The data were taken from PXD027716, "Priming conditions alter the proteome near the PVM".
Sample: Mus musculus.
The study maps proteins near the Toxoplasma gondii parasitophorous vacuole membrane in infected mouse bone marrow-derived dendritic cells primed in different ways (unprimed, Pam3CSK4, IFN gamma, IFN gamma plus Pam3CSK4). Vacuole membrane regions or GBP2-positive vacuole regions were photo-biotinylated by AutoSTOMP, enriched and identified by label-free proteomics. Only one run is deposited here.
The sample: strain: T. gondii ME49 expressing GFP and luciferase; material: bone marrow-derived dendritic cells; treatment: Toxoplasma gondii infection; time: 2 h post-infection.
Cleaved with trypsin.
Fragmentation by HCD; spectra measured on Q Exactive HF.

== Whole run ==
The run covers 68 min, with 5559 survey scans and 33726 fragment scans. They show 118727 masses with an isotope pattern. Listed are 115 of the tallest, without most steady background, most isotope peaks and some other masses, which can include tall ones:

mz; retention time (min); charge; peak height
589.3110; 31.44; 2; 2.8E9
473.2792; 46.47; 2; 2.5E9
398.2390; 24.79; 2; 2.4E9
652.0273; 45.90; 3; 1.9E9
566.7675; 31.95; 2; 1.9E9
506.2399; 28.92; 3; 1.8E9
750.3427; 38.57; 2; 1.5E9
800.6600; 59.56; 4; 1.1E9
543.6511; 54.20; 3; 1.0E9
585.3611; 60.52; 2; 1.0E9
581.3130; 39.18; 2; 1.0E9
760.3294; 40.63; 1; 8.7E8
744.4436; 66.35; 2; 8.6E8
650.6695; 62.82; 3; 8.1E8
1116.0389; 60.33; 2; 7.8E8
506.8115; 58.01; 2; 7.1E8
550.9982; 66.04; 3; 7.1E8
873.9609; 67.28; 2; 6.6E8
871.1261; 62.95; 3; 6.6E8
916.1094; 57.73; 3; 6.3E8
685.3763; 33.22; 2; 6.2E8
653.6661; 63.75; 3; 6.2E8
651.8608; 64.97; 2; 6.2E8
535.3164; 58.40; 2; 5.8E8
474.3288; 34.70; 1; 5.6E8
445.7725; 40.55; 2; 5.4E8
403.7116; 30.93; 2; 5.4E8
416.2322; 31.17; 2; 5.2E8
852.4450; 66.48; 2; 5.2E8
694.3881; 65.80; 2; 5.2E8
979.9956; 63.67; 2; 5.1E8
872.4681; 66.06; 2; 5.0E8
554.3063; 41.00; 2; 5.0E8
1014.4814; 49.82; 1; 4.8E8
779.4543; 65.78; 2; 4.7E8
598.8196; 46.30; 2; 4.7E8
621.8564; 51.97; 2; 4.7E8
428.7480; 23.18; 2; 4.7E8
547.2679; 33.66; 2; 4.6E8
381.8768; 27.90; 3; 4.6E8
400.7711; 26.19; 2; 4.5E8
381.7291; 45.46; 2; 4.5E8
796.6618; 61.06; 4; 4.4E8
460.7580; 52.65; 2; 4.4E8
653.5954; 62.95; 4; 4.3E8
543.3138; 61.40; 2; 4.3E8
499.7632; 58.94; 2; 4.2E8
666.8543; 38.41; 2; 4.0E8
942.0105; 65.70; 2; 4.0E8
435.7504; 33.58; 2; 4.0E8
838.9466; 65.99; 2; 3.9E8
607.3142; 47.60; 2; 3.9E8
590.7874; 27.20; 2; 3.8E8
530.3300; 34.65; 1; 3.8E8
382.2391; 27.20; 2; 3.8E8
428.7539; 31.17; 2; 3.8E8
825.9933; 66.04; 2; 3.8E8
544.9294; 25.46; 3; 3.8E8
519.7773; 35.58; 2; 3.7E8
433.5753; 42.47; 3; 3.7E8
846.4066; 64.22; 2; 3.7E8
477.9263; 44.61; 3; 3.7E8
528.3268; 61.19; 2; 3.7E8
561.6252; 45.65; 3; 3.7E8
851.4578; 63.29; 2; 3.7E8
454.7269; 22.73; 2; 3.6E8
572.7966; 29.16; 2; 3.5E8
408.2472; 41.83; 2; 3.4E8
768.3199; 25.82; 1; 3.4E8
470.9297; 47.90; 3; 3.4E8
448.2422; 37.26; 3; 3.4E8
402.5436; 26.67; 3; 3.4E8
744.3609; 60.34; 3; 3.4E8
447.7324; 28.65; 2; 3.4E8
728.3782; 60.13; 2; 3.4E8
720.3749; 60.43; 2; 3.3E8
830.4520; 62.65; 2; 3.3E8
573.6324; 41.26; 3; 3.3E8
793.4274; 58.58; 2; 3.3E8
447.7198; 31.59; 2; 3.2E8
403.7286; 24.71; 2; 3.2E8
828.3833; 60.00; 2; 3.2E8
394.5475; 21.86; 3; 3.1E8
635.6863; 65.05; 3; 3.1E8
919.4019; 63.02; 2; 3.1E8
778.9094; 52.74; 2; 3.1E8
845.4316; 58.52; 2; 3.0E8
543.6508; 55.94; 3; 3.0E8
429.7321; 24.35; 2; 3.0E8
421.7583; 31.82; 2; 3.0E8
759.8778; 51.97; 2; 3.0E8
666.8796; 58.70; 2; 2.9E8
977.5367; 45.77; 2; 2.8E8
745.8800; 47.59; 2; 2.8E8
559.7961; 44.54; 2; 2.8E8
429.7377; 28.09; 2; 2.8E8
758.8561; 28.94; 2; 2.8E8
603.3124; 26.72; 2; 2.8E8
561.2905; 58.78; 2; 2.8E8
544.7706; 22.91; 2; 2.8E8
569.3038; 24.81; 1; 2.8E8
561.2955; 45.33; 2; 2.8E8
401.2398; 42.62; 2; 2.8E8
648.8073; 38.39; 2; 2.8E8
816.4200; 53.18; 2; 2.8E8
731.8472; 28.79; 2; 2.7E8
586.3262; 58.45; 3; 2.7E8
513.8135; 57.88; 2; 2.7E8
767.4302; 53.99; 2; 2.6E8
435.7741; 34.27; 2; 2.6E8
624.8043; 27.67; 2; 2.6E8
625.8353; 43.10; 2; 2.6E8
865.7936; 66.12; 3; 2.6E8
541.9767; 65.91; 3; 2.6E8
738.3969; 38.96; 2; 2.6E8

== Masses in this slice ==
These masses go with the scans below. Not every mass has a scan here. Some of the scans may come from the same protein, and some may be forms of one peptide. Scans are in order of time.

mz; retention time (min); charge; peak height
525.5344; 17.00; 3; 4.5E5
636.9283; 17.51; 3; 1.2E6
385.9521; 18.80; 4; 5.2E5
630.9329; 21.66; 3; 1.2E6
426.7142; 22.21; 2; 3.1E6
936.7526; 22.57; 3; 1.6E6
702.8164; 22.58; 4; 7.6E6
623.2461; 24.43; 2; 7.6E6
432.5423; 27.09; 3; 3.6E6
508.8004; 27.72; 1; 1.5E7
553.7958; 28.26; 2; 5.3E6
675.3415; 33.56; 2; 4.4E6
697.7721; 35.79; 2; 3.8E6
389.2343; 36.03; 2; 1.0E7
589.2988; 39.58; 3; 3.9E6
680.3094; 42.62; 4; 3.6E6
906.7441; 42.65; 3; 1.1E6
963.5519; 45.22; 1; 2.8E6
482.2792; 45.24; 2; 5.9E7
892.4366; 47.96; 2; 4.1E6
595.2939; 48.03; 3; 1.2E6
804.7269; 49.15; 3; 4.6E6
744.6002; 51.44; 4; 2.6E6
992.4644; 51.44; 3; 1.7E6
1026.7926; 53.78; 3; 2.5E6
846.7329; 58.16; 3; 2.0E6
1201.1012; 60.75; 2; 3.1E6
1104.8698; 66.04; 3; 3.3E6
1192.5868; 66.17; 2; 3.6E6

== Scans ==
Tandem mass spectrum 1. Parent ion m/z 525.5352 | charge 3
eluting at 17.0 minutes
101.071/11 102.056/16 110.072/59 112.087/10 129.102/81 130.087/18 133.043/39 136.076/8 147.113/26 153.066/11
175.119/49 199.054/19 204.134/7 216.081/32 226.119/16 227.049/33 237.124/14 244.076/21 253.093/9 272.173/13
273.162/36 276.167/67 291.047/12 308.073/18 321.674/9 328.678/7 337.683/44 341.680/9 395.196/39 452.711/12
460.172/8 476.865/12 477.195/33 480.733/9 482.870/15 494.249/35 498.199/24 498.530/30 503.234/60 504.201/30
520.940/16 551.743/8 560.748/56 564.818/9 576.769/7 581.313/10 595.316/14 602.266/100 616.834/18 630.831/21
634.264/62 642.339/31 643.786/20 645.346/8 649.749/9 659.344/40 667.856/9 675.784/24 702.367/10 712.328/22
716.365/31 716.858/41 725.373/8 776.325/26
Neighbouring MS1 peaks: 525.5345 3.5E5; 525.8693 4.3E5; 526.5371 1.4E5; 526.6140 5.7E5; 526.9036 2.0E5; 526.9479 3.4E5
First choice: C(cam)M(ox)M(ox)DTDDEVRDR (high)
Protein: Coatomer subunit gamma-2 (Copg2, Q9QXK3)
Assigned peaks: {"175.119": "y1", "273.162": "y4 2+", "337.683": "y5 2+", "395.196": "y6 2+", "452.711": "y7 2+", "503.234": "y8 2+", "560.748": "y9 2+", "634.264": "y10 2+", "308.073": "b2", "328.678": "y5-H2O 2+", "551.743": "y9-H2O 2+", "602.266": "y10-CH4SO 2+", "244.076": "b2-CH4SO", "133.043": "a1", "504.201": "precursor-CH4SO 3+", "102.056": "E immonium", "112.087": "R-NH3 immonium"}

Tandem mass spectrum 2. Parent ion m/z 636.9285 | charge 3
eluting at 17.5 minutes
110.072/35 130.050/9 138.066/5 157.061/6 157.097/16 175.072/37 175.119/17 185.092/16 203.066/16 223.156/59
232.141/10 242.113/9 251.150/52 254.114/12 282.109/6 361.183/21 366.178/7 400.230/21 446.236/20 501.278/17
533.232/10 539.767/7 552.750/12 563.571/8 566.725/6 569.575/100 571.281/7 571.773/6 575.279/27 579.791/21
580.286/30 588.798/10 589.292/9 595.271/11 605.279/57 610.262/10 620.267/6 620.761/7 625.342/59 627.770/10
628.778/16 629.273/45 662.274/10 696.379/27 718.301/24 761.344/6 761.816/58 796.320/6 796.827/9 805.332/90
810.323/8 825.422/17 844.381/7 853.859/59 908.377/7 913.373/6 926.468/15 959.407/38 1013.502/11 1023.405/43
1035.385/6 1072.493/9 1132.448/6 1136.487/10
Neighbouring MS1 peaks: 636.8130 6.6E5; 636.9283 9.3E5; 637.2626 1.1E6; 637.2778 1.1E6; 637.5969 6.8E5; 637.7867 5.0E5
First choice: DSPSSSEDREEDEPSSR (high)
Protein: Torsin-1A-interacting protein 1 (Tor1aip1, Q921T2)
Assigned peaks: {"175.119": "y1", "446.236": "y4", "575.279": "y5", "552.750": "y9 2+", "610.262": "y10 2+", "718.301": "y12 2+", "761.816": "y13 2+", "805.332": "y14 2+", "853.859": "y15 2+", "569.575": "y15 3+", "203.066": "b2", "796.320": "y14-H2O 2+", "796.827": "y14-NH3 2+", "282.109": "b3-H2O", "175.072": "a2"}

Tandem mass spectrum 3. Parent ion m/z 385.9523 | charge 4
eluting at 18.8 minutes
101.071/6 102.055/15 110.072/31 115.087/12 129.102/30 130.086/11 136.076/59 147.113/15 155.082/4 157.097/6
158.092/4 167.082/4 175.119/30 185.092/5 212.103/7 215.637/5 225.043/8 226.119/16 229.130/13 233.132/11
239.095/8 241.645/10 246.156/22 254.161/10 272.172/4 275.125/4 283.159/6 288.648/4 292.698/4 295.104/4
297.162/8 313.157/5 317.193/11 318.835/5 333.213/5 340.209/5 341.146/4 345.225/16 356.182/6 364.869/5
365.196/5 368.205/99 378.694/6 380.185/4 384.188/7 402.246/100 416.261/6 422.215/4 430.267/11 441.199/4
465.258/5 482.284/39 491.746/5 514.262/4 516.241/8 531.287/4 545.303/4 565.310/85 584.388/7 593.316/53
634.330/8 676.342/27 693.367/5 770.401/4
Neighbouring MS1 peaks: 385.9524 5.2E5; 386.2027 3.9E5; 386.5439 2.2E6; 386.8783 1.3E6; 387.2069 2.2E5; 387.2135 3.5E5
First choice: PQSAIHHPNEPSVK (fairly high)
Protein: Torsin-1A-interacting protein 1 (Tor1aip1, Q921T2)
Assigned peaks: {"147.113": "y1", "333.213": "y3", "430.267": "y4", "215.637": "y4 2+", "770.401": "y7", "226.119": "b2", "384.188": "b4", "634.330": "b6", "491.746": "b9 2+", "129.102": "y1-H2O", "130.086": "y1-NH3", "101.071": "Q immonium", "102.055": "E immonium", "110.072": "H immonium"}

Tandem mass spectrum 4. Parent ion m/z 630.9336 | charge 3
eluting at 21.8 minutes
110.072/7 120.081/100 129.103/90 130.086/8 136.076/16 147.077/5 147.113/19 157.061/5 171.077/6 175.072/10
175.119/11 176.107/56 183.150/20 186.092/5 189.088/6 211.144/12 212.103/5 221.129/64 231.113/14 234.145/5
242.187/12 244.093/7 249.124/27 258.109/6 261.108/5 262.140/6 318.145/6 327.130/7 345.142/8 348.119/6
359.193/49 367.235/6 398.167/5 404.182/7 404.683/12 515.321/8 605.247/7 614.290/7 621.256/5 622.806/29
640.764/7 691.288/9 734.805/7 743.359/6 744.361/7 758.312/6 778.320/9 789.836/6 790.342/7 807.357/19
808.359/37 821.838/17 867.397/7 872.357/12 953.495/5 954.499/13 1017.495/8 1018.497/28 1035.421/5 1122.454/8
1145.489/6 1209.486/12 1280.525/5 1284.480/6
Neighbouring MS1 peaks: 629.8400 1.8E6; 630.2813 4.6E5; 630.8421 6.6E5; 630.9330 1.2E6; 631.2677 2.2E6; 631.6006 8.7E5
First choice: FTSSSTASSYNHM(ox)DPDK (high)
Protein: Torsin-1A-interacting protein 1 (Tor1aip1, Q921T2)
Assigned peaks: {"147.113": "y1", "262.140": "y2", "359.193": "y3", "621.256": "y5", "758.312": "y6", "872.357": "y7", "1035.421": "y8", "1122.454": "y9", "1209.486": "y10", "605.247": "y10 2+", "1280.525": "y11", "640.764": "y11 2+", "691.288": "y12 2+", "734.805": "y13 2+", "778.320": "y14 2+", "821.838": "y15 2+", "249.124": "b2", "129.103": "y1-H2O", "130.086": "y1-NH3", "808.359": "y7-CH4SO", "1145.489": "y10-CH4SO", "789.836": "y15-CH4SO 2+", "231.113": "b2-H2O", "318.145": "b3-H2O", "221.129": "a2", "147.077": "int(SS-CO)", "157.061": "int(SS-H2O)", "171.077": "int(TS-H2O)", "175.072": "int(SS)", "189.088": "int(TS)", "110.072": "H immonium", "120.081": "F immonium", "136.076": "Y immonium", "790.342": "y15-CH4SO 2+ iso1"}

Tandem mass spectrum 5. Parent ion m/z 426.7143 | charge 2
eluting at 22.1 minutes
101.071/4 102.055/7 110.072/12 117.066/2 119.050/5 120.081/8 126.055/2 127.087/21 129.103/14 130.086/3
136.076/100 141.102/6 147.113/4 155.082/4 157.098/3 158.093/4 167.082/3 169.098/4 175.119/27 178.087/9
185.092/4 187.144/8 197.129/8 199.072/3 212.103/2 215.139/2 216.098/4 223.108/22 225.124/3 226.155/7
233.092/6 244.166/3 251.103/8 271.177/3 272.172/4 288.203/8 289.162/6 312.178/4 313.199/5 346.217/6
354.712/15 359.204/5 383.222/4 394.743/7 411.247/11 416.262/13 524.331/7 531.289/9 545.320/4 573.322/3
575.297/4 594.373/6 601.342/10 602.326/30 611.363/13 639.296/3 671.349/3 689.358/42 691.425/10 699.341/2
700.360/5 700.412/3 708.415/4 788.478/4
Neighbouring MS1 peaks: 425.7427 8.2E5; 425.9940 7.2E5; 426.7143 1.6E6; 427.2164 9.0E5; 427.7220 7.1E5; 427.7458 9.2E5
First choice: YSADQIR (high)
Protein: Ubiquitin-protein ligase E3A (Ube3a, O08759)
Assigned peaks: {"175.119": "y1", "288.203": "y2", "416.262": "y3", "531.289": "y4", "602.326": "y5", "689.358": "y6", "251.103": "b2", "158.093": "y1-NH3", "271.177": "y2-NH3", "671.349": "y6-H2O", "233.092": "b2-H2O", "223.108": "a2", "101.071": "Q immonium", "136.076": "Y immonium"}

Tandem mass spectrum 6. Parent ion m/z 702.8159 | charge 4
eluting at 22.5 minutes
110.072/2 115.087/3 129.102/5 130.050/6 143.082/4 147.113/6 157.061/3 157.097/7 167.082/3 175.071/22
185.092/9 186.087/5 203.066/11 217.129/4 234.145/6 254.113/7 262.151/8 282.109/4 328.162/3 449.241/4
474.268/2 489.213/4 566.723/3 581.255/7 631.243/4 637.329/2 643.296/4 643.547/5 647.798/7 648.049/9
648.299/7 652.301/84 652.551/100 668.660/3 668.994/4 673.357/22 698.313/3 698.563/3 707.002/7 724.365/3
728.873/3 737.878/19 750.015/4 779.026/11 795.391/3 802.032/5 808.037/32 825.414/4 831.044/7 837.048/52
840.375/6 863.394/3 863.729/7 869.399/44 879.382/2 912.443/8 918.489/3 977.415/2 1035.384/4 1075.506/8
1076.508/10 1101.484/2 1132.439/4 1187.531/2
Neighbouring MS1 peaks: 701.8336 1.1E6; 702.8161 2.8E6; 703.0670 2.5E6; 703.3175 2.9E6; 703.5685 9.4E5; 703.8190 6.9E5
First choice: DSPSSSEDREEDEPSSRPVTSQTASK (high)
Protein: Torsin-1A-interacting protein 1 (Tor1aip1, Q921T2)
Assigned peaks: {"147.113": "y1", "234.145": "y2", "918.489": "y9", "673.357": "y13 2+", "449.241": "y13 3+", "737.878": "y14 2+", "795.391": "y15 2+", "668.660": "y18 3+", "707.002": "y19 3+", "750.015": "y20 3+", "779.026": "y21 3+", "808.037": "y22 3+", "837.048": "y23 3+", "869.399": "y24 3+", "652.301": "y24 4+", "203.066": "b2", "129.102": "y1-H2O", "728.873": "y14-H2O 2+", "282.109": "b3-H2O", "175.071": "a2", "698.313": "precursor-H2O 4+", "698.563": "precursor-NH3 4+", "157.097": "int(SP-CO)", "167.082": "int(SP-H2O)", "185.092": "int(SP)", "652.551": "y24 4+ iso1", "668.994": "y18 3+ iso1"}

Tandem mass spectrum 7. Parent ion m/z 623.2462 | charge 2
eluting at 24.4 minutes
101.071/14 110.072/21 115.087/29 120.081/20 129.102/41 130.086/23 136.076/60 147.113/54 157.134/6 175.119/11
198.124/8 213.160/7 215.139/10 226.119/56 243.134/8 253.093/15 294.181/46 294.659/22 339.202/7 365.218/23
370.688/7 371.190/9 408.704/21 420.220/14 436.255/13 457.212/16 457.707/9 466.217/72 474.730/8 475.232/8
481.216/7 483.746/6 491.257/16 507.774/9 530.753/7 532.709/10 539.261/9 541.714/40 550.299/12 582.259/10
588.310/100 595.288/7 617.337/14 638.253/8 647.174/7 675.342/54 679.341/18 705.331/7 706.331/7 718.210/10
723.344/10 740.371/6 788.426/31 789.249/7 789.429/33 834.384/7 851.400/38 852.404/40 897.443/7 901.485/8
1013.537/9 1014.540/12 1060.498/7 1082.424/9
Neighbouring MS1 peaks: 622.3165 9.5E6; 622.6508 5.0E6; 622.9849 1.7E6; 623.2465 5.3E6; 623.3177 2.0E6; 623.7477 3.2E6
First choice: YC(triox)DHENAAFK (fairly high)
Protein: Torsin-1A-interacting protein 1 (Tor1aip1, Q921T2) (or a close relative)
Assigned peaks: {"147.113": "y1", "294.181": "y2", "365.218": "y3", "436.255": "y4", "550.299": "y5", "679.341": "y6", "408.704": "y7 2+", "466.217": "y8 2+", "1082.424": "y9", "541.714": "y9 2+", "129.102": "y1-H2O", "130.086": "y1-NH3", "457.212": "y8-H2O 2+", "457.707": "y8-NH3 2+", "532.709": "y9-H2O 2+", "110.072": "H immonium", "120.081": "F immonium", "136.076": "Y immonium"}

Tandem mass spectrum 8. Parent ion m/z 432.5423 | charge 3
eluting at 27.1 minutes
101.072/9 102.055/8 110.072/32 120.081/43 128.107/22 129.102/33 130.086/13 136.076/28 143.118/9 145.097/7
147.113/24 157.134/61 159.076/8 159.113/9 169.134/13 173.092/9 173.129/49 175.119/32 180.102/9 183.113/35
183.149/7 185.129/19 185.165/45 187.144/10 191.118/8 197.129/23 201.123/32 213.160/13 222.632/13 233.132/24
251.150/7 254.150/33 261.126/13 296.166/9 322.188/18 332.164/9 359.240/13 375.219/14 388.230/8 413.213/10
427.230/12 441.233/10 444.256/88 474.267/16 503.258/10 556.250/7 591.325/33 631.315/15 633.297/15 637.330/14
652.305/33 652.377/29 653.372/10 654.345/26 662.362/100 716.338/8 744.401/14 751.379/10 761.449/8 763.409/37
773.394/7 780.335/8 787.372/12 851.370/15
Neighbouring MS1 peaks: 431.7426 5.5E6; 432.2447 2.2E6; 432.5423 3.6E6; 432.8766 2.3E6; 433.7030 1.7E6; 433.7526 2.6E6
First choice: ALM(ox)LAM(ox)GYHEK (high)
Protein: NEDD8 ultimate buster 1 (Nub1, P54729)
Assigned peaks: {"147.113": "y1", "413.213": "y3", "633.297": "y5", "780.335": "y6", "851.370": "y7", "556.250": "y9 2+", "185.129": "b2", "332.164": "b3", "129.102": "y1-H2O", "130.086": "y1-NH3", "716.338": "y6-CH4SO", "787.372": "y7-CH4SO", "157.134": "a2", "102.055": "E immonium", "110.072": "H immonium", "136.076": "Y immonium"}
Probably mixed in: QLTAHLQDVNR (3+, m/z 432.23): y1 175.119, y3 388.230, y4 503.258, y5 631.315, y6 744.401

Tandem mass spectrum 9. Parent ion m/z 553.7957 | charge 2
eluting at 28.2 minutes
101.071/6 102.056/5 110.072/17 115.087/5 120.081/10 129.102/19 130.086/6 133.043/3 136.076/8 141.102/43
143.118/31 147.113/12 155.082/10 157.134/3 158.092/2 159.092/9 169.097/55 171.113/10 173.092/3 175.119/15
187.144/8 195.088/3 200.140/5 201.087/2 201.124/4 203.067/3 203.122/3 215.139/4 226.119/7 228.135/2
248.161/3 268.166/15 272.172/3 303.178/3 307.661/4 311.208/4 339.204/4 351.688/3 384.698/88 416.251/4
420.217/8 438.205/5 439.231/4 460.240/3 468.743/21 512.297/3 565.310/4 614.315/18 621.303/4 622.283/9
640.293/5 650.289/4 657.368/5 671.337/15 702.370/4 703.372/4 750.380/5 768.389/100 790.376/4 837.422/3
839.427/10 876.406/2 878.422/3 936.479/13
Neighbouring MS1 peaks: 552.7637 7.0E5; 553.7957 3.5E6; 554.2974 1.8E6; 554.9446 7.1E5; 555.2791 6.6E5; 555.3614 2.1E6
First choice: GLPAPGPGPTDK (high)
Protein: Actin nucleation-promoting factor WAS (Was, P70315)
Assigned peaks: {"147.113": "y1", "460.240": "y4", "614.315": "y6", "307.661": "y6 2+", "671.337": "y7", "768.389": "y8", "384.698": "y8 2+", "839.427": "y9", "420.217": "y9 2+", "936.479": "y10", "468.743": "y10 2+", "171.113": "b2", "268.166": "b3", "339.204": "b4", "129.102": "y1-H2O", "130.086": "y1-NH3", "750.380": "y8-H2O", "143.118": "a2", "311.208": "a4", "141.102": "int(PA-CO)", "155.082": "int(PG)", "169.097": "int(PA)", "226.119": "int(APG)"}

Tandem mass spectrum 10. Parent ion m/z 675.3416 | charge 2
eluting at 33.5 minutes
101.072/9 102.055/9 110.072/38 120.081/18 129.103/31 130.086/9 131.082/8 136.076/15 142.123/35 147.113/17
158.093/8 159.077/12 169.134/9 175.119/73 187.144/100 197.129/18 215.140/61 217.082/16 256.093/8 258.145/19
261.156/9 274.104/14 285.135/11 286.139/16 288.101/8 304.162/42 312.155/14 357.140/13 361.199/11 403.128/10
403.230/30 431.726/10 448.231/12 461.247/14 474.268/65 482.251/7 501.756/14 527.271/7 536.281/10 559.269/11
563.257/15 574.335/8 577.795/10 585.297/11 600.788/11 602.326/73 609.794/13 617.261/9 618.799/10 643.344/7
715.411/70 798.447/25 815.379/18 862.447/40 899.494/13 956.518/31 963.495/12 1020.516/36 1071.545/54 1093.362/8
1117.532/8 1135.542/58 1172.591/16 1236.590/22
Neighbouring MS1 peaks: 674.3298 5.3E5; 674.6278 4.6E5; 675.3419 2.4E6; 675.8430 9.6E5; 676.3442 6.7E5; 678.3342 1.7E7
First choice: ITDGTM(ox)LQAVER (high)
Protein: Coatomer subunit gamma-2 (Copg2, Q9QXK3)
Assigned peaks: {"175.119": "y1", "304.162": "y2", "403.230": "y3", "474.268": "y4", "602.326": "y5", "715.411": "y6", "862.447": "y7", "431.726": "y7 2+", "963.495": "y8", "482.251": "y8 2+", "1020.516": "y9", "1135.542": "y10", "1236.590": "y11", "618.799": "y11 2+", "215.140": "b2", "158.093": "y1-NH3", "585.297": "y5-NH3", "798.447": "y7-CH4SO", "899.494": "y8-CH4SO", "956.518": "y9-CH4SO", "501.756": "y9-H2O 2+", "1071.545": "y10-CH4SO", "1117.532": "y10-H2O", "559.269": "y10-H2O 2+", "1172.591": "y11-CH4SO", "609.794": "y11-H2O 2+", "197.129": "b2-H2O", "312.155": "b3-H2O", "617.261": "b6-H2O", "187.144": "a2", "643.344": "precursor-CH4SO 2+", "131.082": "int(GT-CO)", "159.077": "int(GT)", "217.082": "int(TD)", "256.093": "int(TDG-H2O)", "274.104": "int(TDG)", "101.072": "Q immonium", "102.055": "E immonium"}

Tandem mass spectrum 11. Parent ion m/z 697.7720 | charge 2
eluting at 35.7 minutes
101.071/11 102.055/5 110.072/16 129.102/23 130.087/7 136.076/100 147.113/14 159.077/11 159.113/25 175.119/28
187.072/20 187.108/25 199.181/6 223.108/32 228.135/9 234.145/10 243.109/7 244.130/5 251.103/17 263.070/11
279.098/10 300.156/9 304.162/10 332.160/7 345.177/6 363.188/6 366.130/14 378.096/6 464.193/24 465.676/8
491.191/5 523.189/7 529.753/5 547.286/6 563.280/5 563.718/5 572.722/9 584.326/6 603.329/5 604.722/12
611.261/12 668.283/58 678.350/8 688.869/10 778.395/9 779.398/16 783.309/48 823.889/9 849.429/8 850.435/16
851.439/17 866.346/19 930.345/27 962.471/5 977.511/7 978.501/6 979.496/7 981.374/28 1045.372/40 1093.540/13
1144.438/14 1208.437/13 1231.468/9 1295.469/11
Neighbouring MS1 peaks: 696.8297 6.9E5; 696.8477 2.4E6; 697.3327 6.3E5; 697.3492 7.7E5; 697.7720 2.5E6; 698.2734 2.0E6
First choice: VSYDM(ox)DGFC(cam)ER (high)
Protein: Unconventional myosin-Ie (Myo1e, E9Q634)
Assigned peaks: {"175.119": "y1", "304.162": "y2", "464.193": "y3", "611.261": "y4", "668.283": "y5", "783.309": "y6", "930.345": "y7", "465.676": "y7 2+", "1045.372": "y8", "523.189": "y8 2+", "1208.437": "y9", "604.722": "y9 2+", "1295.469": "y10", "187.108": "b2", "866.346": "y7-CH4SO", "981.374": "y8-CH4SO", "491.191": "y8-CH4SO 2+", "1144.438": "y9-CH4SO", "572.722": "y9-CH4SO 2+", "1231.468": "y10-CH4SO", "332.160": "b3-H2O", "159.113": "a2", "223.108": "int(SY-CO)", "251.103": "int(SY)", "263.070": "int(DM(ox))", "279.098": "int(YD)", "366.130": "int(SYD)", "378.096": "int(DM(ox)D)", "102.055": "E immonium", "136.076": "Y immonium"}

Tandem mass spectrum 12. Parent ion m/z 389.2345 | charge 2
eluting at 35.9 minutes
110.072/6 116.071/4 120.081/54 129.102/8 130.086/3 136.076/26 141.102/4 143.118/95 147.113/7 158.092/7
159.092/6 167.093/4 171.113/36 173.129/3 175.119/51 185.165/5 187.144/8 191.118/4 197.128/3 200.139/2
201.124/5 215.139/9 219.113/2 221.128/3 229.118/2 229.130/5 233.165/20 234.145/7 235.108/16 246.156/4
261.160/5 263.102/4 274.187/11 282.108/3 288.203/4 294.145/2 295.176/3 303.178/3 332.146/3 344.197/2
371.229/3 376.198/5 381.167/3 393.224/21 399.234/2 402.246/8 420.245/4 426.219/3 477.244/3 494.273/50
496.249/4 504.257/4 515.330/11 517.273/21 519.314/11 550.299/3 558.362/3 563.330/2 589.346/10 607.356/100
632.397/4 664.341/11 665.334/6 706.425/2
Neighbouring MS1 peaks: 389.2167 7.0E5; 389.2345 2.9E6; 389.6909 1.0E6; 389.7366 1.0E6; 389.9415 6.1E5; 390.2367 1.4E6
First choice: AVLTFAR (high)
Protein: Cationic amino acid transporter 2 (Slc7a2, P18581)
Assigned peaks: {"175.119": "y1", "246.156": "y2", "393.224": "y3", "494.273": "y4", "607.356": "y5", "706.425": "y6", "171.113": "b2", "158.092": "y1-NH3", "229.130": "y2-NH3", "376.198": "y3-NH3", "477.244": "y4-NH3", "589.346": "y5-H2O", "295.176": "y5-H2O 2+", "143.118": "a2", "187.144": "int(LT-CO)", "191.118": "int(FA-CO)", "197.128": "int(LT-H2O)", "215.139": "int(LT)", "219.113": "int(FA)", "120.081": "F immonium"}

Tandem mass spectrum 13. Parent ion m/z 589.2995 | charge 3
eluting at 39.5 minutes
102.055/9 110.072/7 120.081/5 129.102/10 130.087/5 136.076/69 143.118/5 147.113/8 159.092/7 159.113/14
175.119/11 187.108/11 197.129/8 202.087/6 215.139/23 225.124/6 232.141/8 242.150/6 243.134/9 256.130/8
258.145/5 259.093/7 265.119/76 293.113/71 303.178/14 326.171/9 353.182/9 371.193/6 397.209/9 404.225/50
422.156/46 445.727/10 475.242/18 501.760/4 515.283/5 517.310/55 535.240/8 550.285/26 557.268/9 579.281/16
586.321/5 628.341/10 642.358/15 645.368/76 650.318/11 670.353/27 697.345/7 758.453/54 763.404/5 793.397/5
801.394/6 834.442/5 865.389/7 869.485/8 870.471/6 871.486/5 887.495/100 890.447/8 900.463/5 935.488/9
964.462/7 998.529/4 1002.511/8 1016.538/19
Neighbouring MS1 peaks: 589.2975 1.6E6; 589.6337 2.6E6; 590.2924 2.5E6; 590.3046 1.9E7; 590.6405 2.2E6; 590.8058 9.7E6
First choice: VSSVASSALVSSLHM(ox)M(ox)K (fairly high)
Protein: Coatomer subunit gamma-2 (Copg2, Q9QXK3)
Assigned peaks: {"147.113": "y1", "865.389": "y7", "964.462": "y8", "697.345": "y13 2+", "187.108": "b2", "129.102": "y1-H2O", "130.087": "y1-NH3", "900.463": "y8-CH4SO", "256.130": "b3-H2O", "801.394": "b16-H2O 2+", "159.113": "a2", "110.072": "H immonium"}
Probably mixed in: EITALAPSTM(ox)K (2+, m/z 589.31): b2 243.134, y5 579.281, y6 650.318, y7 763.404, y8 834.442, y9 935.488

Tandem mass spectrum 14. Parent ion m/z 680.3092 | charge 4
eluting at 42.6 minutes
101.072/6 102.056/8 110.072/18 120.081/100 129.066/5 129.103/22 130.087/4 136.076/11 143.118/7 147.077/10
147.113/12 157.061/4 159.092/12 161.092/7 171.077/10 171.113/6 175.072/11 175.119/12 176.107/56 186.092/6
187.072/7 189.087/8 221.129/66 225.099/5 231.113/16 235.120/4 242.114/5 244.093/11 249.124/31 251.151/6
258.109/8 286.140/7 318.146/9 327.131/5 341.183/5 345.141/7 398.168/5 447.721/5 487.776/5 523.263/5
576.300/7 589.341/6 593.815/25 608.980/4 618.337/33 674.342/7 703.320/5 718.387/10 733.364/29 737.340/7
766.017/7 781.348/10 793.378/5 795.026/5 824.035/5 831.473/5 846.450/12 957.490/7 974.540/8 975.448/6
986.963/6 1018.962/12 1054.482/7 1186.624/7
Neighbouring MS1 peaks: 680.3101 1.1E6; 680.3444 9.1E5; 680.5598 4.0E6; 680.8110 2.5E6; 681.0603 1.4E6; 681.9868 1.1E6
Compared with scan 4, the neutral mass is about 827.43 Da heavier. The peaks in common include that scan's b2. Shifted by that mass, divided by the ion's charge: that scan's y1 to 974.540 (y8 here), y3 to 1186.624 (y10 here), y10 2+ to 1018.962 (y17 2+ here), y11 2+ to 1054.482 (y18 2+ here).
First choice: FTSSSTASSYNHM(ox)DPDKLN(deam)GLWSR (high)
Protein: Torsin-1A-interacting protein 1 (Tor1aip1, Q921T2)
Assigned peaks: {"175.119": "y1", "618.337": "y5", "733.364": "y6", "846.450": "y7", "974.540": "y8", "487.776": "y8 2+", "1186.624": "y10", "593.815": "y10 2+", "793.378": "y13 2+", "975.448": "y16 2+", "1018.962": "y17 2+", "1054.482": "y18 2+", "703.320": "y18 3+", "766.017": "y20 3+", "795.026": "y21 3+", "824.035": "y22 3+", "249.124": "b2", "986.963": "y17-CH4SO 2+", "231.113": "b2-H2O", "318.146": "b3-H2O", "221.129": "a2", "143.118": "int(GL-CO)", "147.077": "int(SS-CO)", "157.061": "int(SS-H2O)", "161.092": "int(TS-CO)", "171.077": "int(TS-H2O)", "171.113": "int(GL)", "175.072": "int(SS)", "189.087": "int(TS)", "286.140": "int(LN(deam)G)", "341.183": "int(PDK)", "110.072": "H immonium", "120.081": "F immonium", "136.076": "Y immonium", "159.092": "W immonium"}

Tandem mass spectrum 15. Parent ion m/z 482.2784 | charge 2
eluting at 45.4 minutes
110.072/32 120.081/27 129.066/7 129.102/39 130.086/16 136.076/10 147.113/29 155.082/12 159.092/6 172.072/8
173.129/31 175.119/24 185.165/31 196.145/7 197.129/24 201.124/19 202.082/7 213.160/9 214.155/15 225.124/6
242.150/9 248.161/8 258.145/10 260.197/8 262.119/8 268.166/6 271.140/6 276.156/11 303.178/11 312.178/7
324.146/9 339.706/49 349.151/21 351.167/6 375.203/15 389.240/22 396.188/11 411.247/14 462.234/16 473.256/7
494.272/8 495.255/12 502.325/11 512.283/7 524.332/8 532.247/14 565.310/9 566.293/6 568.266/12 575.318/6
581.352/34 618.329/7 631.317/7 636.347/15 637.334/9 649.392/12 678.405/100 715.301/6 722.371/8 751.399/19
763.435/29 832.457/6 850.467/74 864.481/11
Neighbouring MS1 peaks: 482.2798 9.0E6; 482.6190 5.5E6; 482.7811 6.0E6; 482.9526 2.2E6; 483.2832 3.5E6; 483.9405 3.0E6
First choice: ISNFLLEK (high)
Protein: Unconventional myosin-Ie (Myo1e, E9Q634) (or a close relative)
Assigned peaks: {"147.113": "y1", "276.156": "y2", "389.240": "y3", "502.325": "y4", "649.392": "y5", "763.435": "y6", "850.467": "y7", "201.124": "b2", "462.234": "b4", "575.318": "b5", "129.102": "y1-H2O", "130.086": "y1-NH3", "258.145": "y2-H2O", "832.457": "y7-H2O", "173.129": "a2", "349.151": "int(SNF)", "375.203": "int(NFL)", "120.081": "F immonium"}

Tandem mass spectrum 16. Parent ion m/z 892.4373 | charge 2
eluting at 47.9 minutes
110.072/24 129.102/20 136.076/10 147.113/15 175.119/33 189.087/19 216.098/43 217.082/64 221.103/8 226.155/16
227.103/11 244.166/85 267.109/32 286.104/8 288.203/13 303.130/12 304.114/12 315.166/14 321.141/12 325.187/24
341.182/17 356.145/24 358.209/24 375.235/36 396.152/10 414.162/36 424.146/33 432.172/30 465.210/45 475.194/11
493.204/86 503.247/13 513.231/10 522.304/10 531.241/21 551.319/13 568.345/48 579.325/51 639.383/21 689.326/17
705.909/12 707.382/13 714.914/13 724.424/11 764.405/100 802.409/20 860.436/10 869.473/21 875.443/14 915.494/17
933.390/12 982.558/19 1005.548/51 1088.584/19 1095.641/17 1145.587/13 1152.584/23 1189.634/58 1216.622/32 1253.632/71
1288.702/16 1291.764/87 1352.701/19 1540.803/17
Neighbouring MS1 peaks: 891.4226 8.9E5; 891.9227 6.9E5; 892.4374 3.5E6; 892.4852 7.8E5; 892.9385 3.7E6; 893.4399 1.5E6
First choice: SESQVTM(ox)LQGQGFSLR (high)
Protein: Cationic amino acid transporter 2 (Slc7a2, P18581)
Assigned peaks: {"175.119": "y1", "288.203": "y2", "375.235": "y3", "522.304": "y4", "579.325": "y5", "707.382": "y6", "764.405": "y7", "1005.548": "y9", "1152.584": "y10", "1253.632": "y11", "1352.701": "y12", "217.082": "b2", "304.114": "b3", "432.172": "b4", "531.241": "b5", "358.209": "y3-NH3", "875.443": "y8-NH3", "1088.584": "y10-CH4SO", "1189.634": "y11-CH4SO", "1288.702": "y12-CH4SO", "286.104": "b3-H2O", "414.162": "b4-H2O", "513.231": "b5-H2O", "189.087": "a2", "503.247": "a5", "860.436": "precursor-CH4SO 2+", "315.166": "int(SQV)"}

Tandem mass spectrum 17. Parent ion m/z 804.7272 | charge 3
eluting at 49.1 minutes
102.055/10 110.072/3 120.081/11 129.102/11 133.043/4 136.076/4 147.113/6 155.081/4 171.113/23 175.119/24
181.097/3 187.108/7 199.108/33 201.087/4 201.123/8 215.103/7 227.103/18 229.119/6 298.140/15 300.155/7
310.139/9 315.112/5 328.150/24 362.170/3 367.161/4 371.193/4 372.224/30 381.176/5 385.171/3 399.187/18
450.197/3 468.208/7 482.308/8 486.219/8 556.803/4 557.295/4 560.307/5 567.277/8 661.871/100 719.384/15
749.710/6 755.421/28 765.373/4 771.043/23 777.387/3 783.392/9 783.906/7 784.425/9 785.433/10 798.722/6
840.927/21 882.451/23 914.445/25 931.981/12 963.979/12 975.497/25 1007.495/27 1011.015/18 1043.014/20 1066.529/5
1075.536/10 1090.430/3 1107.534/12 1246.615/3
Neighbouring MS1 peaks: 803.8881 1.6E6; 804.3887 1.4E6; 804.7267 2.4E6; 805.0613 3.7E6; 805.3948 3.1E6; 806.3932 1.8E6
First choice: TPEASVM(ox)NEDPISNLC(cam)RPPLR (high)
Protein: Torsin-1A-interacting protein 1 (Tor1aip1, Q921T2)
Assigned peaks: {"175.119": "y1", "482.308": "y4", "556.803": "y9 2+", "661.871": "y11 2+", "719.384": "y12 2+", "783.906": "y13 2+", "840.927": "y14 2+", "914.445": "y15 2+", "963.979": "y16 2+", "1007.495": "y17 2+", "1043.014": "y18 2+", "1107.534": "y19 2+", "771.043": "y20 3+", "199.108": "b2", "328.150": "b3", "399.187": "b4", "486.219": "b5", "1090.430": "b10", "882.451": "y15-CH4SO 2+", "931.981": "y16-CH4SO 2+", "975.497": "y17-CH4SO 2+", "1011.015": "y18-CH4SO 2+", "1075.536": "y19-CH4SO 2+", "181.097": "b2-H2O", "310.139": "b3-H2O", "381.176": "b4-H2O", "468.208": "b5-H2O", "567.277": "b6-H2O", "171.113": "a2", "300.155": "a3", "371.193": "a4", "783.392": "precursor-CH4SO 3+", "798.722": "precursor-H2O 3+", "187.108": "int(SV)", "201.087": "int(EA)", "201.123": "int(IS)", "227.103": "int(PE)", "298.140": "int(PEA)", "385.171": "int(PEAS)", "102.055": "E immonium", "133.043": "C(cam) immonium"}

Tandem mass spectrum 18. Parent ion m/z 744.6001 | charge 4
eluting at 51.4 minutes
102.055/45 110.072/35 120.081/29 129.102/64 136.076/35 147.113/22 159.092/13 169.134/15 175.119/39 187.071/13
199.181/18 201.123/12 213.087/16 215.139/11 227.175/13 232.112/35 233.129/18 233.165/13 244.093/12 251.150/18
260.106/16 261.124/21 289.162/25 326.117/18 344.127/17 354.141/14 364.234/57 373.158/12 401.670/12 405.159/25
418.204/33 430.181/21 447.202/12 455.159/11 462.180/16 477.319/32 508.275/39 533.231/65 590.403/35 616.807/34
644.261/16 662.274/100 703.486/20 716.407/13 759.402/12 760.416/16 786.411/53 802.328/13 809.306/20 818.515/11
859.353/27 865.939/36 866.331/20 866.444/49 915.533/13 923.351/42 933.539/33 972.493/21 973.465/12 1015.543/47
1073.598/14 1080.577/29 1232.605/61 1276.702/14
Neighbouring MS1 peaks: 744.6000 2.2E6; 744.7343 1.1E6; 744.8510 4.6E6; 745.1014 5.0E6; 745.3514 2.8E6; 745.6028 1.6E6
First choice: LLHLLLDDM(ox)PVKPYSDGEGGM(ox)EDENR (high)
Protein: MKIAA0225 protein (Nup205, Q6ZQG1)
Assigned peaks: {"175.119": "y1", "289.162": "y2", "418.204": "y3", "533.231": "y4", "662.274": "y5", "809.306": "y6", "405.159": "y6 2+", "866.331": "y7", "923.351": "y8", "462.180": "y8 2+", "227.175": "b2", "364.234": "b3", "477.319": "b4", "590.403": "b5", "703.486": "b6", "818.515": "b7", "933.539": "b8", "1080.577": "b9", "1276.702": "b11", "644.261": "y5-H2O", "373.158": "y6-CH4SO 2+", "802.328": "y7-CH4SO", "859.353": "y8-CH4SO", "430.181": "y8-CH4SO 2+", "915.533": "b8-H2O", "199.181": "a2", "187.071": "int(GE)", "233.129": "int(PY-CO)", "244.093": "int(EN)", "251.150": "int(LH)", "261.124": "int(PY)", "102.055": "E immonium", "110.072": "H immonium", "136.076": "Y immonium"}

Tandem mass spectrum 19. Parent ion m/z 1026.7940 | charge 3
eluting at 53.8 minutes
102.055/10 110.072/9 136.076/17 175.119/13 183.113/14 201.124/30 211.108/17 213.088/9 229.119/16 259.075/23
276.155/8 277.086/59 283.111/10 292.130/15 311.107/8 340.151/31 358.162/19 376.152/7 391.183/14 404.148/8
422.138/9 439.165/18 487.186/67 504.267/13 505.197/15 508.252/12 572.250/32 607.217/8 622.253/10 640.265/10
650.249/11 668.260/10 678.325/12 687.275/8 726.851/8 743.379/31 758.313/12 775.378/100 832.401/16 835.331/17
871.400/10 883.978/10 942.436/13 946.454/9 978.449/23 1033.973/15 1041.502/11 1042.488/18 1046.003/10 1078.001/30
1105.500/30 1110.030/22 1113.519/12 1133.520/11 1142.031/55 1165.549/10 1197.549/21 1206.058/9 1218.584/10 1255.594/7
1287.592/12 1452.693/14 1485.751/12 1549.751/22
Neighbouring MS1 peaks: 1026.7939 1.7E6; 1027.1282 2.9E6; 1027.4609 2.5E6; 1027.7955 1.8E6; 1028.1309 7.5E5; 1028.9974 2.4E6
First choice: EVEM(ox)YQGAAQYENPPHIYALADSM(ox)YR (high)
Protein: Unconventional myosin-Ie (Myo1e, E9Q634)
Assigned peaks: {"175.119": "y1", "572.250": "y4", "687.275": "y5", "758.313": "y6", "871.400": "y7", "942.436": "y8", "1105.500": "y9", "1218.584": "y10", "678.325": "y11 2+", "1452.693": "y12", "726.851": "y12 2+", "1549.751": "y13", "775.378": "y13 2+", "832.401": "y14 2+", "978.449": "y16 2+", "1042.488": "y17 2+", "1078.001": "y18 2+", "1113.519": "y19 2+", "1142.031": "y20 2+", "1206.058": "y21 2+", "1287.592": "y22 2+", "229.119": "b2", "358.162": "b3", "505.197": "b4", "668.260": "b5", "508.252": "y4-CH4SO", "1041.502": "y9-CH4SO", "1485.751": "y13-CH4SO", "743.379": "y13-CH4SO 2+", "946.454": "y16-CH4SO 2+", "1033.973": "y17-NH3 2+", "1046.003": "y18-CH4SO 2+", "1110.030": "y20-CH4SO 2+", "1133.520": "y20-NH3 2+", "1197.549": "y21-NH3 2+", "1255.594": "y22-CH4SO 2+", "211.108": "b2-H2O", "340.151": "b3-H2O", "487.186": "b4-H2O", "650.249": "b5-H2O", "835.331": "b7-H2O", "102.055": "a1", "201.124": "a2", "640.265": "a5", "259.075": "int(EM(ox)-H2O)", "277.086": "int(EM(ox))", "283.111": "int(M(ox)Y-CO)", "292.130": "int(YQ)", "311.107": "int(M(ox)Y)", "376.152": "int(VEM(ox))", "439.165": "int(M(ox)YQ)", "110.072": "H immonium", "136.076": "Y immonium"}

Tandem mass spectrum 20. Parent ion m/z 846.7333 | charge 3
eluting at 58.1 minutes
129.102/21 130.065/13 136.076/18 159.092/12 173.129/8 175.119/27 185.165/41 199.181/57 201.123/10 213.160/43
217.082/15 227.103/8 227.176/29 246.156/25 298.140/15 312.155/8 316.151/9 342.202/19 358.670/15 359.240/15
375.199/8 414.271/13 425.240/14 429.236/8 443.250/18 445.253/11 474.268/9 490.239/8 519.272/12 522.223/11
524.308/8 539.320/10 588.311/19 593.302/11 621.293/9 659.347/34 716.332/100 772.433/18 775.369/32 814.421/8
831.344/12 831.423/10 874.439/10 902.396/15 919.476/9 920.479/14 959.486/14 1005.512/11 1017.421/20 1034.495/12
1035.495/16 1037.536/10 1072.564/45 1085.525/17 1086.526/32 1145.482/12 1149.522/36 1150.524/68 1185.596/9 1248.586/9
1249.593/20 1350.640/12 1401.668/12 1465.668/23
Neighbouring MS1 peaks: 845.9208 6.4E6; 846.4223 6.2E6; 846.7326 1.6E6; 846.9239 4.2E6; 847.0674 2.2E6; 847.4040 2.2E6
First choice: VLLSNPHM(ox)WWLQDADPENNSR (fairly high)
Protein: NEDD8 ultimate buster 1 (Nub1, P54729)
Assigned peaks: {"175.119": "y1", "490.239": "y4", "716.332": "y6", "358.670": "y6 2+", "902.396": "y8", "1017.421": "y9", "1145.482": "y10", "213.160": "b2", "185.165": "a2", "159.092": "W immonium"}
Probably mixed in: LLDTVDDM(ox)LANDIAR (2+, m/z 845.92): b2 227.176, y2 246.156, b3 342.202, y3 359.240, b4 443.250, y4 474.268, y5 588.311, y6 659.347, y7 772.433, y9 1034.495, y10 1149.522, y11 1248.586

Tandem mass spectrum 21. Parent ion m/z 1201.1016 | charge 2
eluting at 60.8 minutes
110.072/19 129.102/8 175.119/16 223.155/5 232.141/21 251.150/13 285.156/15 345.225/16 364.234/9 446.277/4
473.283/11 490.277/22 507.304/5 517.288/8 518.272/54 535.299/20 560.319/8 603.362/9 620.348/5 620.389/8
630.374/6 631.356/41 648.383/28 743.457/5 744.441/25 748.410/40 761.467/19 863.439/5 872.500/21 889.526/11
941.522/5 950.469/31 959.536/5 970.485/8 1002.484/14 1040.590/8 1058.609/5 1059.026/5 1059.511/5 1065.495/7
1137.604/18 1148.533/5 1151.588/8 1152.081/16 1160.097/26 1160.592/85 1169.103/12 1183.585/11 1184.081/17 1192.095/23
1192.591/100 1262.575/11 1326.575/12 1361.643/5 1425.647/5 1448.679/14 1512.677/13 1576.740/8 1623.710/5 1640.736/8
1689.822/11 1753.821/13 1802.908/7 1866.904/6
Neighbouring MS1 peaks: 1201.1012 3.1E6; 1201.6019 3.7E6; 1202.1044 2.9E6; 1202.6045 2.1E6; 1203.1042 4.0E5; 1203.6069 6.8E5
First choice: QGVLHLLQSVNM(ox)DSDQFQLGR (high)
Protein: Unconventional myosin-Ie (Myo1e, E9Q634)
Assigned peaks: {"175.119": "y1", "232.141": "y2", "345.225": "y3", "473.283": "y4", "620.348": "y5", "748.410": "y6", "863.439": "y7", "950.469": "y8", "1065.495": "y9", "1326.575": "y11", "1425.647": "y12", "1512.677": "y13", "1640.736": "y14", "1753.821": "y15", "1866.904": "y16", "1002.484": "y17 2+", "1059.026": "y18 2+", "285.156": "b3", "535.299": "b5", "648.383": "b6", "761.467": "b7", "889.526": "b8", "1148.533": "y10-CH4SO", "1262.575": "y11-CH4SO", "1361.643": "y12-CH4SO", "1448.679": "y13-CH4SO", "1576.740": "y14-CH4SO", "1623.710": "y14-NH3", "1689.822": "y15-CH4SO", "1802.908": "y16-CH4SO", "970.485": "y17-CH4SO 2+", "517.288": "b5-H2O", "518.272": "b5-NH3", "630.374": "b6-H2O", "631.356": "b6-NH3", "743.457": "b7-H2O", "744.441": "b7-NH3", "872.500": "b8-NH3", "959.536": "b9-NH3", "1058.609": "b10-NH3", "507.304": "a5", "620.389": "a6", "1169.103": "precursor-CH4SO 2+", "1192.095": "precursor-H2O 2+", "1192.591": "precursor-NH3 2+", "223.155": "int(LH-CO)", "251.150": "int(LH)", "364.234": "int(LHL)", "110.072": "H immonium"}

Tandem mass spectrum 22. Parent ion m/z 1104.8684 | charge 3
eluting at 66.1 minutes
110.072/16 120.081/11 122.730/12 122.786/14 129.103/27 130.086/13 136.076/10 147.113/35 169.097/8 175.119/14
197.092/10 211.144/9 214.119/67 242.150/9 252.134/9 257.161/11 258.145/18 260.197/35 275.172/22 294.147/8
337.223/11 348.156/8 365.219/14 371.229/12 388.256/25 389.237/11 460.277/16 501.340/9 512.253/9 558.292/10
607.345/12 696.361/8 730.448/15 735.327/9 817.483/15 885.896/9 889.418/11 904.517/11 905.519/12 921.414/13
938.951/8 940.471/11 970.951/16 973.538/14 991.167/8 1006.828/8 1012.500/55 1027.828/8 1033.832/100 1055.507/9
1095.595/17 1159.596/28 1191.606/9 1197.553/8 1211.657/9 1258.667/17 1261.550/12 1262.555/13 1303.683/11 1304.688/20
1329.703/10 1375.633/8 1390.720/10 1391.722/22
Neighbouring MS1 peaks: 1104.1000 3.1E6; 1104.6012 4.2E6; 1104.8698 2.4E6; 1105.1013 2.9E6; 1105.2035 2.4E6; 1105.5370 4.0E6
First choice: VNPPGIM(ox)SILDDVC(cam)ATM(ox)HAVGEGADQTLLQK (fairly high)
Protein: Unconventional myosin-Ie (Myo1e, E9Q634)
Assigned peaks: {"147.113": "y1", "275.172": "y2", "388.256": "y3", "501.340": "y4", "730.448": "y6", "973.538": "y9", "1159.596": "y11", "1258.667": "y12", "1329.703": "y13", "1033.832": "y29 3+", "214.119": "b2", "129.103": "y1-H2O", "130.086": "y1-NH3", "257.161": "y2-H2O", "258.145": "y2-NH3", "371.229": "y3-NH3", "197.092": "b2-NH3", "294.147": "b3-NH3", "1303.683": "b13-CH4SO", "252.134": "int(PPG)", "348.156": "int(IM(ox)S)", "365.219": "int(PPGI)", "512.253": "int(PPGIM(ox))", "110.072": "H immonium"}

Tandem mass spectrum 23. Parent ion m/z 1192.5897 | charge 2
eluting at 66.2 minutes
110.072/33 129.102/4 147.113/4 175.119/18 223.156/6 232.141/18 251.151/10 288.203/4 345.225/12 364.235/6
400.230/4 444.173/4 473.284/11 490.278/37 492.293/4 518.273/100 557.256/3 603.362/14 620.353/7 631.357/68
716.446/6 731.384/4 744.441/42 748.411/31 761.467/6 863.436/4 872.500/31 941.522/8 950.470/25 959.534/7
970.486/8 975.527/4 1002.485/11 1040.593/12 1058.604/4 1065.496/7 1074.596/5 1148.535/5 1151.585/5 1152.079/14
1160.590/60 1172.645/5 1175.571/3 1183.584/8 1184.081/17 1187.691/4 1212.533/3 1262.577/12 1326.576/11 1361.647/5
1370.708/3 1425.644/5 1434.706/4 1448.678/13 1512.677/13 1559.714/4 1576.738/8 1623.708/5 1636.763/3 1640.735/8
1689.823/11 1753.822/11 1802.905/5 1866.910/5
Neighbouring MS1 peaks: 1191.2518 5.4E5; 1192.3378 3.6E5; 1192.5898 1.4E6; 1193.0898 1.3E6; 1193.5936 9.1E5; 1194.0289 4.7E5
Compared with scan 21, this peptide measures about 17.02 Da lighter. Recurring here: that scan's y9, y11, y12, y13, y14, y15, y16 and y17 2+. Moved by the same mass: scan 21's b5 to 518.273, b6 to 631.357, b7 to 744.441, b8 to 872.500.
First choice: (pyro)-QGVLHLLQSVNM(ox)DSDQFQLGR (high)
Protein: Unconventional myosin-Ie (Myo1e, E9Q634)
Assigned peaks: {"175.119": "y1", "232.141": "y2", "345.225": "y3", "473.284": "y4", "620.353": "y5", "748.411": "y6", "863.436": "y7", "950.470": "y8", "1065.496": "y9", "1212.533": "y10", "1326.576": "y11", "1425.644": "y12", "1512.677": "y13", "1640.735": "y14", "1753.822": "y15", "1866.910": "y16", "1002.485": "y17 2+", "518.273": "b5", "631.357": "b6", "744.441": "b7", "872.500": "b8", "959.534": "b9", "1058.604": "b10", "1172.645": "b11", "1434.706": "b13", "1636.763": "b15", "731.384": "y6-NH3", "1148.535": "y10-CH4SO", "1262.577": "y11-CH4SO", "1361.647": "y12-CH4SO", "1448.678": "y13-CH4SO", "1576.738": "y14-CH4SO", "1623.708": "y14-NH3", "1689.823": "y15-CH4SO", "1802.905": "y16-CH4SO", "970.486": "y17-CH4SO 2+", "941.522": "b9-H2O", "1040.593": "b10-H2O", "1370.708": "b13-CH4SO", "490.278": "a5", "603.362": "a6", "716.446": "a7", "1160.590": "precursor-CH4SO 2+", "1183.584": "precursor-H2O 2+", "1184.081": "precursor-NH3 2+", "223.156": "int(LH-CO)", "251.151": "int(LH)", "364.235": "int(LHL)", "492.293": "int(HLLQ)", "110.072": "H immonium"}

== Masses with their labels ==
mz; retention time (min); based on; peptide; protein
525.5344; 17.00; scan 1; C(cam)M(ox)M(ox)DTDDEVRDR; Copg2
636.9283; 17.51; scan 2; DSPSSSEDREEDEPSSR; Tor1aip1
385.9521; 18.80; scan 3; PQSAIHHPNEPSVK; Tor1aip1
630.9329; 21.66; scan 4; FTSSSTASSYNHM(ox)DPDK; Tor1aip1
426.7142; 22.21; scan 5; YSADQIR; Ube3a
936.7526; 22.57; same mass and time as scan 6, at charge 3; DSPSSSEDREEDEPSSRPVTSQTASK; Tor1aip1
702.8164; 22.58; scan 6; DSPSSSEDREEDEPSSRPVTSQTASK; Tor1aip1
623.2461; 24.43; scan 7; YC(triox)DHENAAFK; Tor1aip1 (or a close relative)
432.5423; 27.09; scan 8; ALM(ox)LAM(ox)GYHEK; Nub1
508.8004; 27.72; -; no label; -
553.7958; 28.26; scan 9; GLPAPGPGPTDK; Was
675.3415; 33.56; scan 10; ITDGTM(ox)LQAVER; Copg2
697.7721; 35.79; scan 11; VSYDM(ox)DGFC(cam)ER; Myo1e
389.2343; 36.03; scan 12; AVLTFAR; Slc7a2
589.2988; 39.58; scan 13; VSSVASSALVSSLHM(ox)M(ox)K; Copg2
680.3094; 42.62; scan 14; FTSSSTASSYNHM(ox)DPDKLN(deam)GLWSR; Tor1aip1
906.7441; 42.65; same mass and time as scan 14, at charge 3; FTSSSTASSYNHM(ox)DPDKLN(deam)GLWSR; Tor1aip1
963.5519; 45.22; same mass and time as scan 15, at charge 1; ISNFLLEK; Myo1e (or a close relative)
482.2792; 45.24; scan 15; ISNFLLEK; Myo1e (or a close relative)
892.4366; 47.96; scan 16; SESQVTM(ox)LQGQGFSLR; Slc7a2
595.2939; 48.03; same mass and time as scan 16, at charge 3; SESQVTM(ox)LQGQGFSLR; Slc7a2
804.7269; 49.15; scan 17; TPEASVM(ox)NEDPISNLC(cam)RPPLR; Tor1aip1
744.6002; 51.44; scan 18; LLHLLLDDM(ox)PVKPYSDGEGGM(ox)EDENR; Nup205
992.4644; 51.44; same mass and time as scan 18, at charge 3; LLHLLLDDM(ox)PVKPYSDGEGGM(ox)EDENR; Nup205
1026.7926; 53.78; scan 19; EVEM(ox)YQGAAQYENPPHIYALADSM(ox)YR; Myo1e
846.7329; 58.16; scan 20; VLLSNPHM(ox)WWLQDADPENNSR; Nub1
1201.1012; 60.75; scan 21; QGVLHLLQSVNM(ox)DSDQFQLGR; Myo1e
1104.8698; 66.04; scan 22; VNPPGIM(ox)SILDDVC(cam)ATM(ox)HAVGEGADQTLLQK; Myo1e
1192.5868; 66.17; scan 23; (pyro)-QGVLHLLQSVNM(ox)DSDQFQLGR; Myo1e

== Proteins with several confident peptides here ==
- Scans 1, 10 and 13: 3 peptides of Coatomer subunit gamma-2 (Copg2, Q9QXK3). These scans cover residues 131-142, 152-168 and 516-527 of its 871 residues.
- Scans 2, 3, 4, 6, 7, 14 and 17: 7 peptides of Torsin-1A-interacting protein 1 (Tor1aip1, Q921T2). These scans cover residues 150-175, 180-200, 334-347, 507-516 and 552-575 of its 595 residues. 1 of the peptides could also come from a close relative.
- Scans 8 and 20: 2 peptides of NEDD8 ultimate buster 1 (Nub1, P54729). These scans cover residues 232-242 and 465-485 of its 614 residues.
- Scans 11, 15, 19, 21, 22 and 23: 5 peptides of Unconventional myosin-Ie (Myo1e, E9Q634). These scans cover residues 72-97, 189-196, 454-484, 511-521 and 653-673 of its 1107 residues. 1 of the peptides could also come from a close relative.
- Scans 12 and 16: 2 peptides of Cationic amino acid transporter 2 (Slc7a2, P18581). These scans cover residues 6-12 and 461-476 of its 657 residues.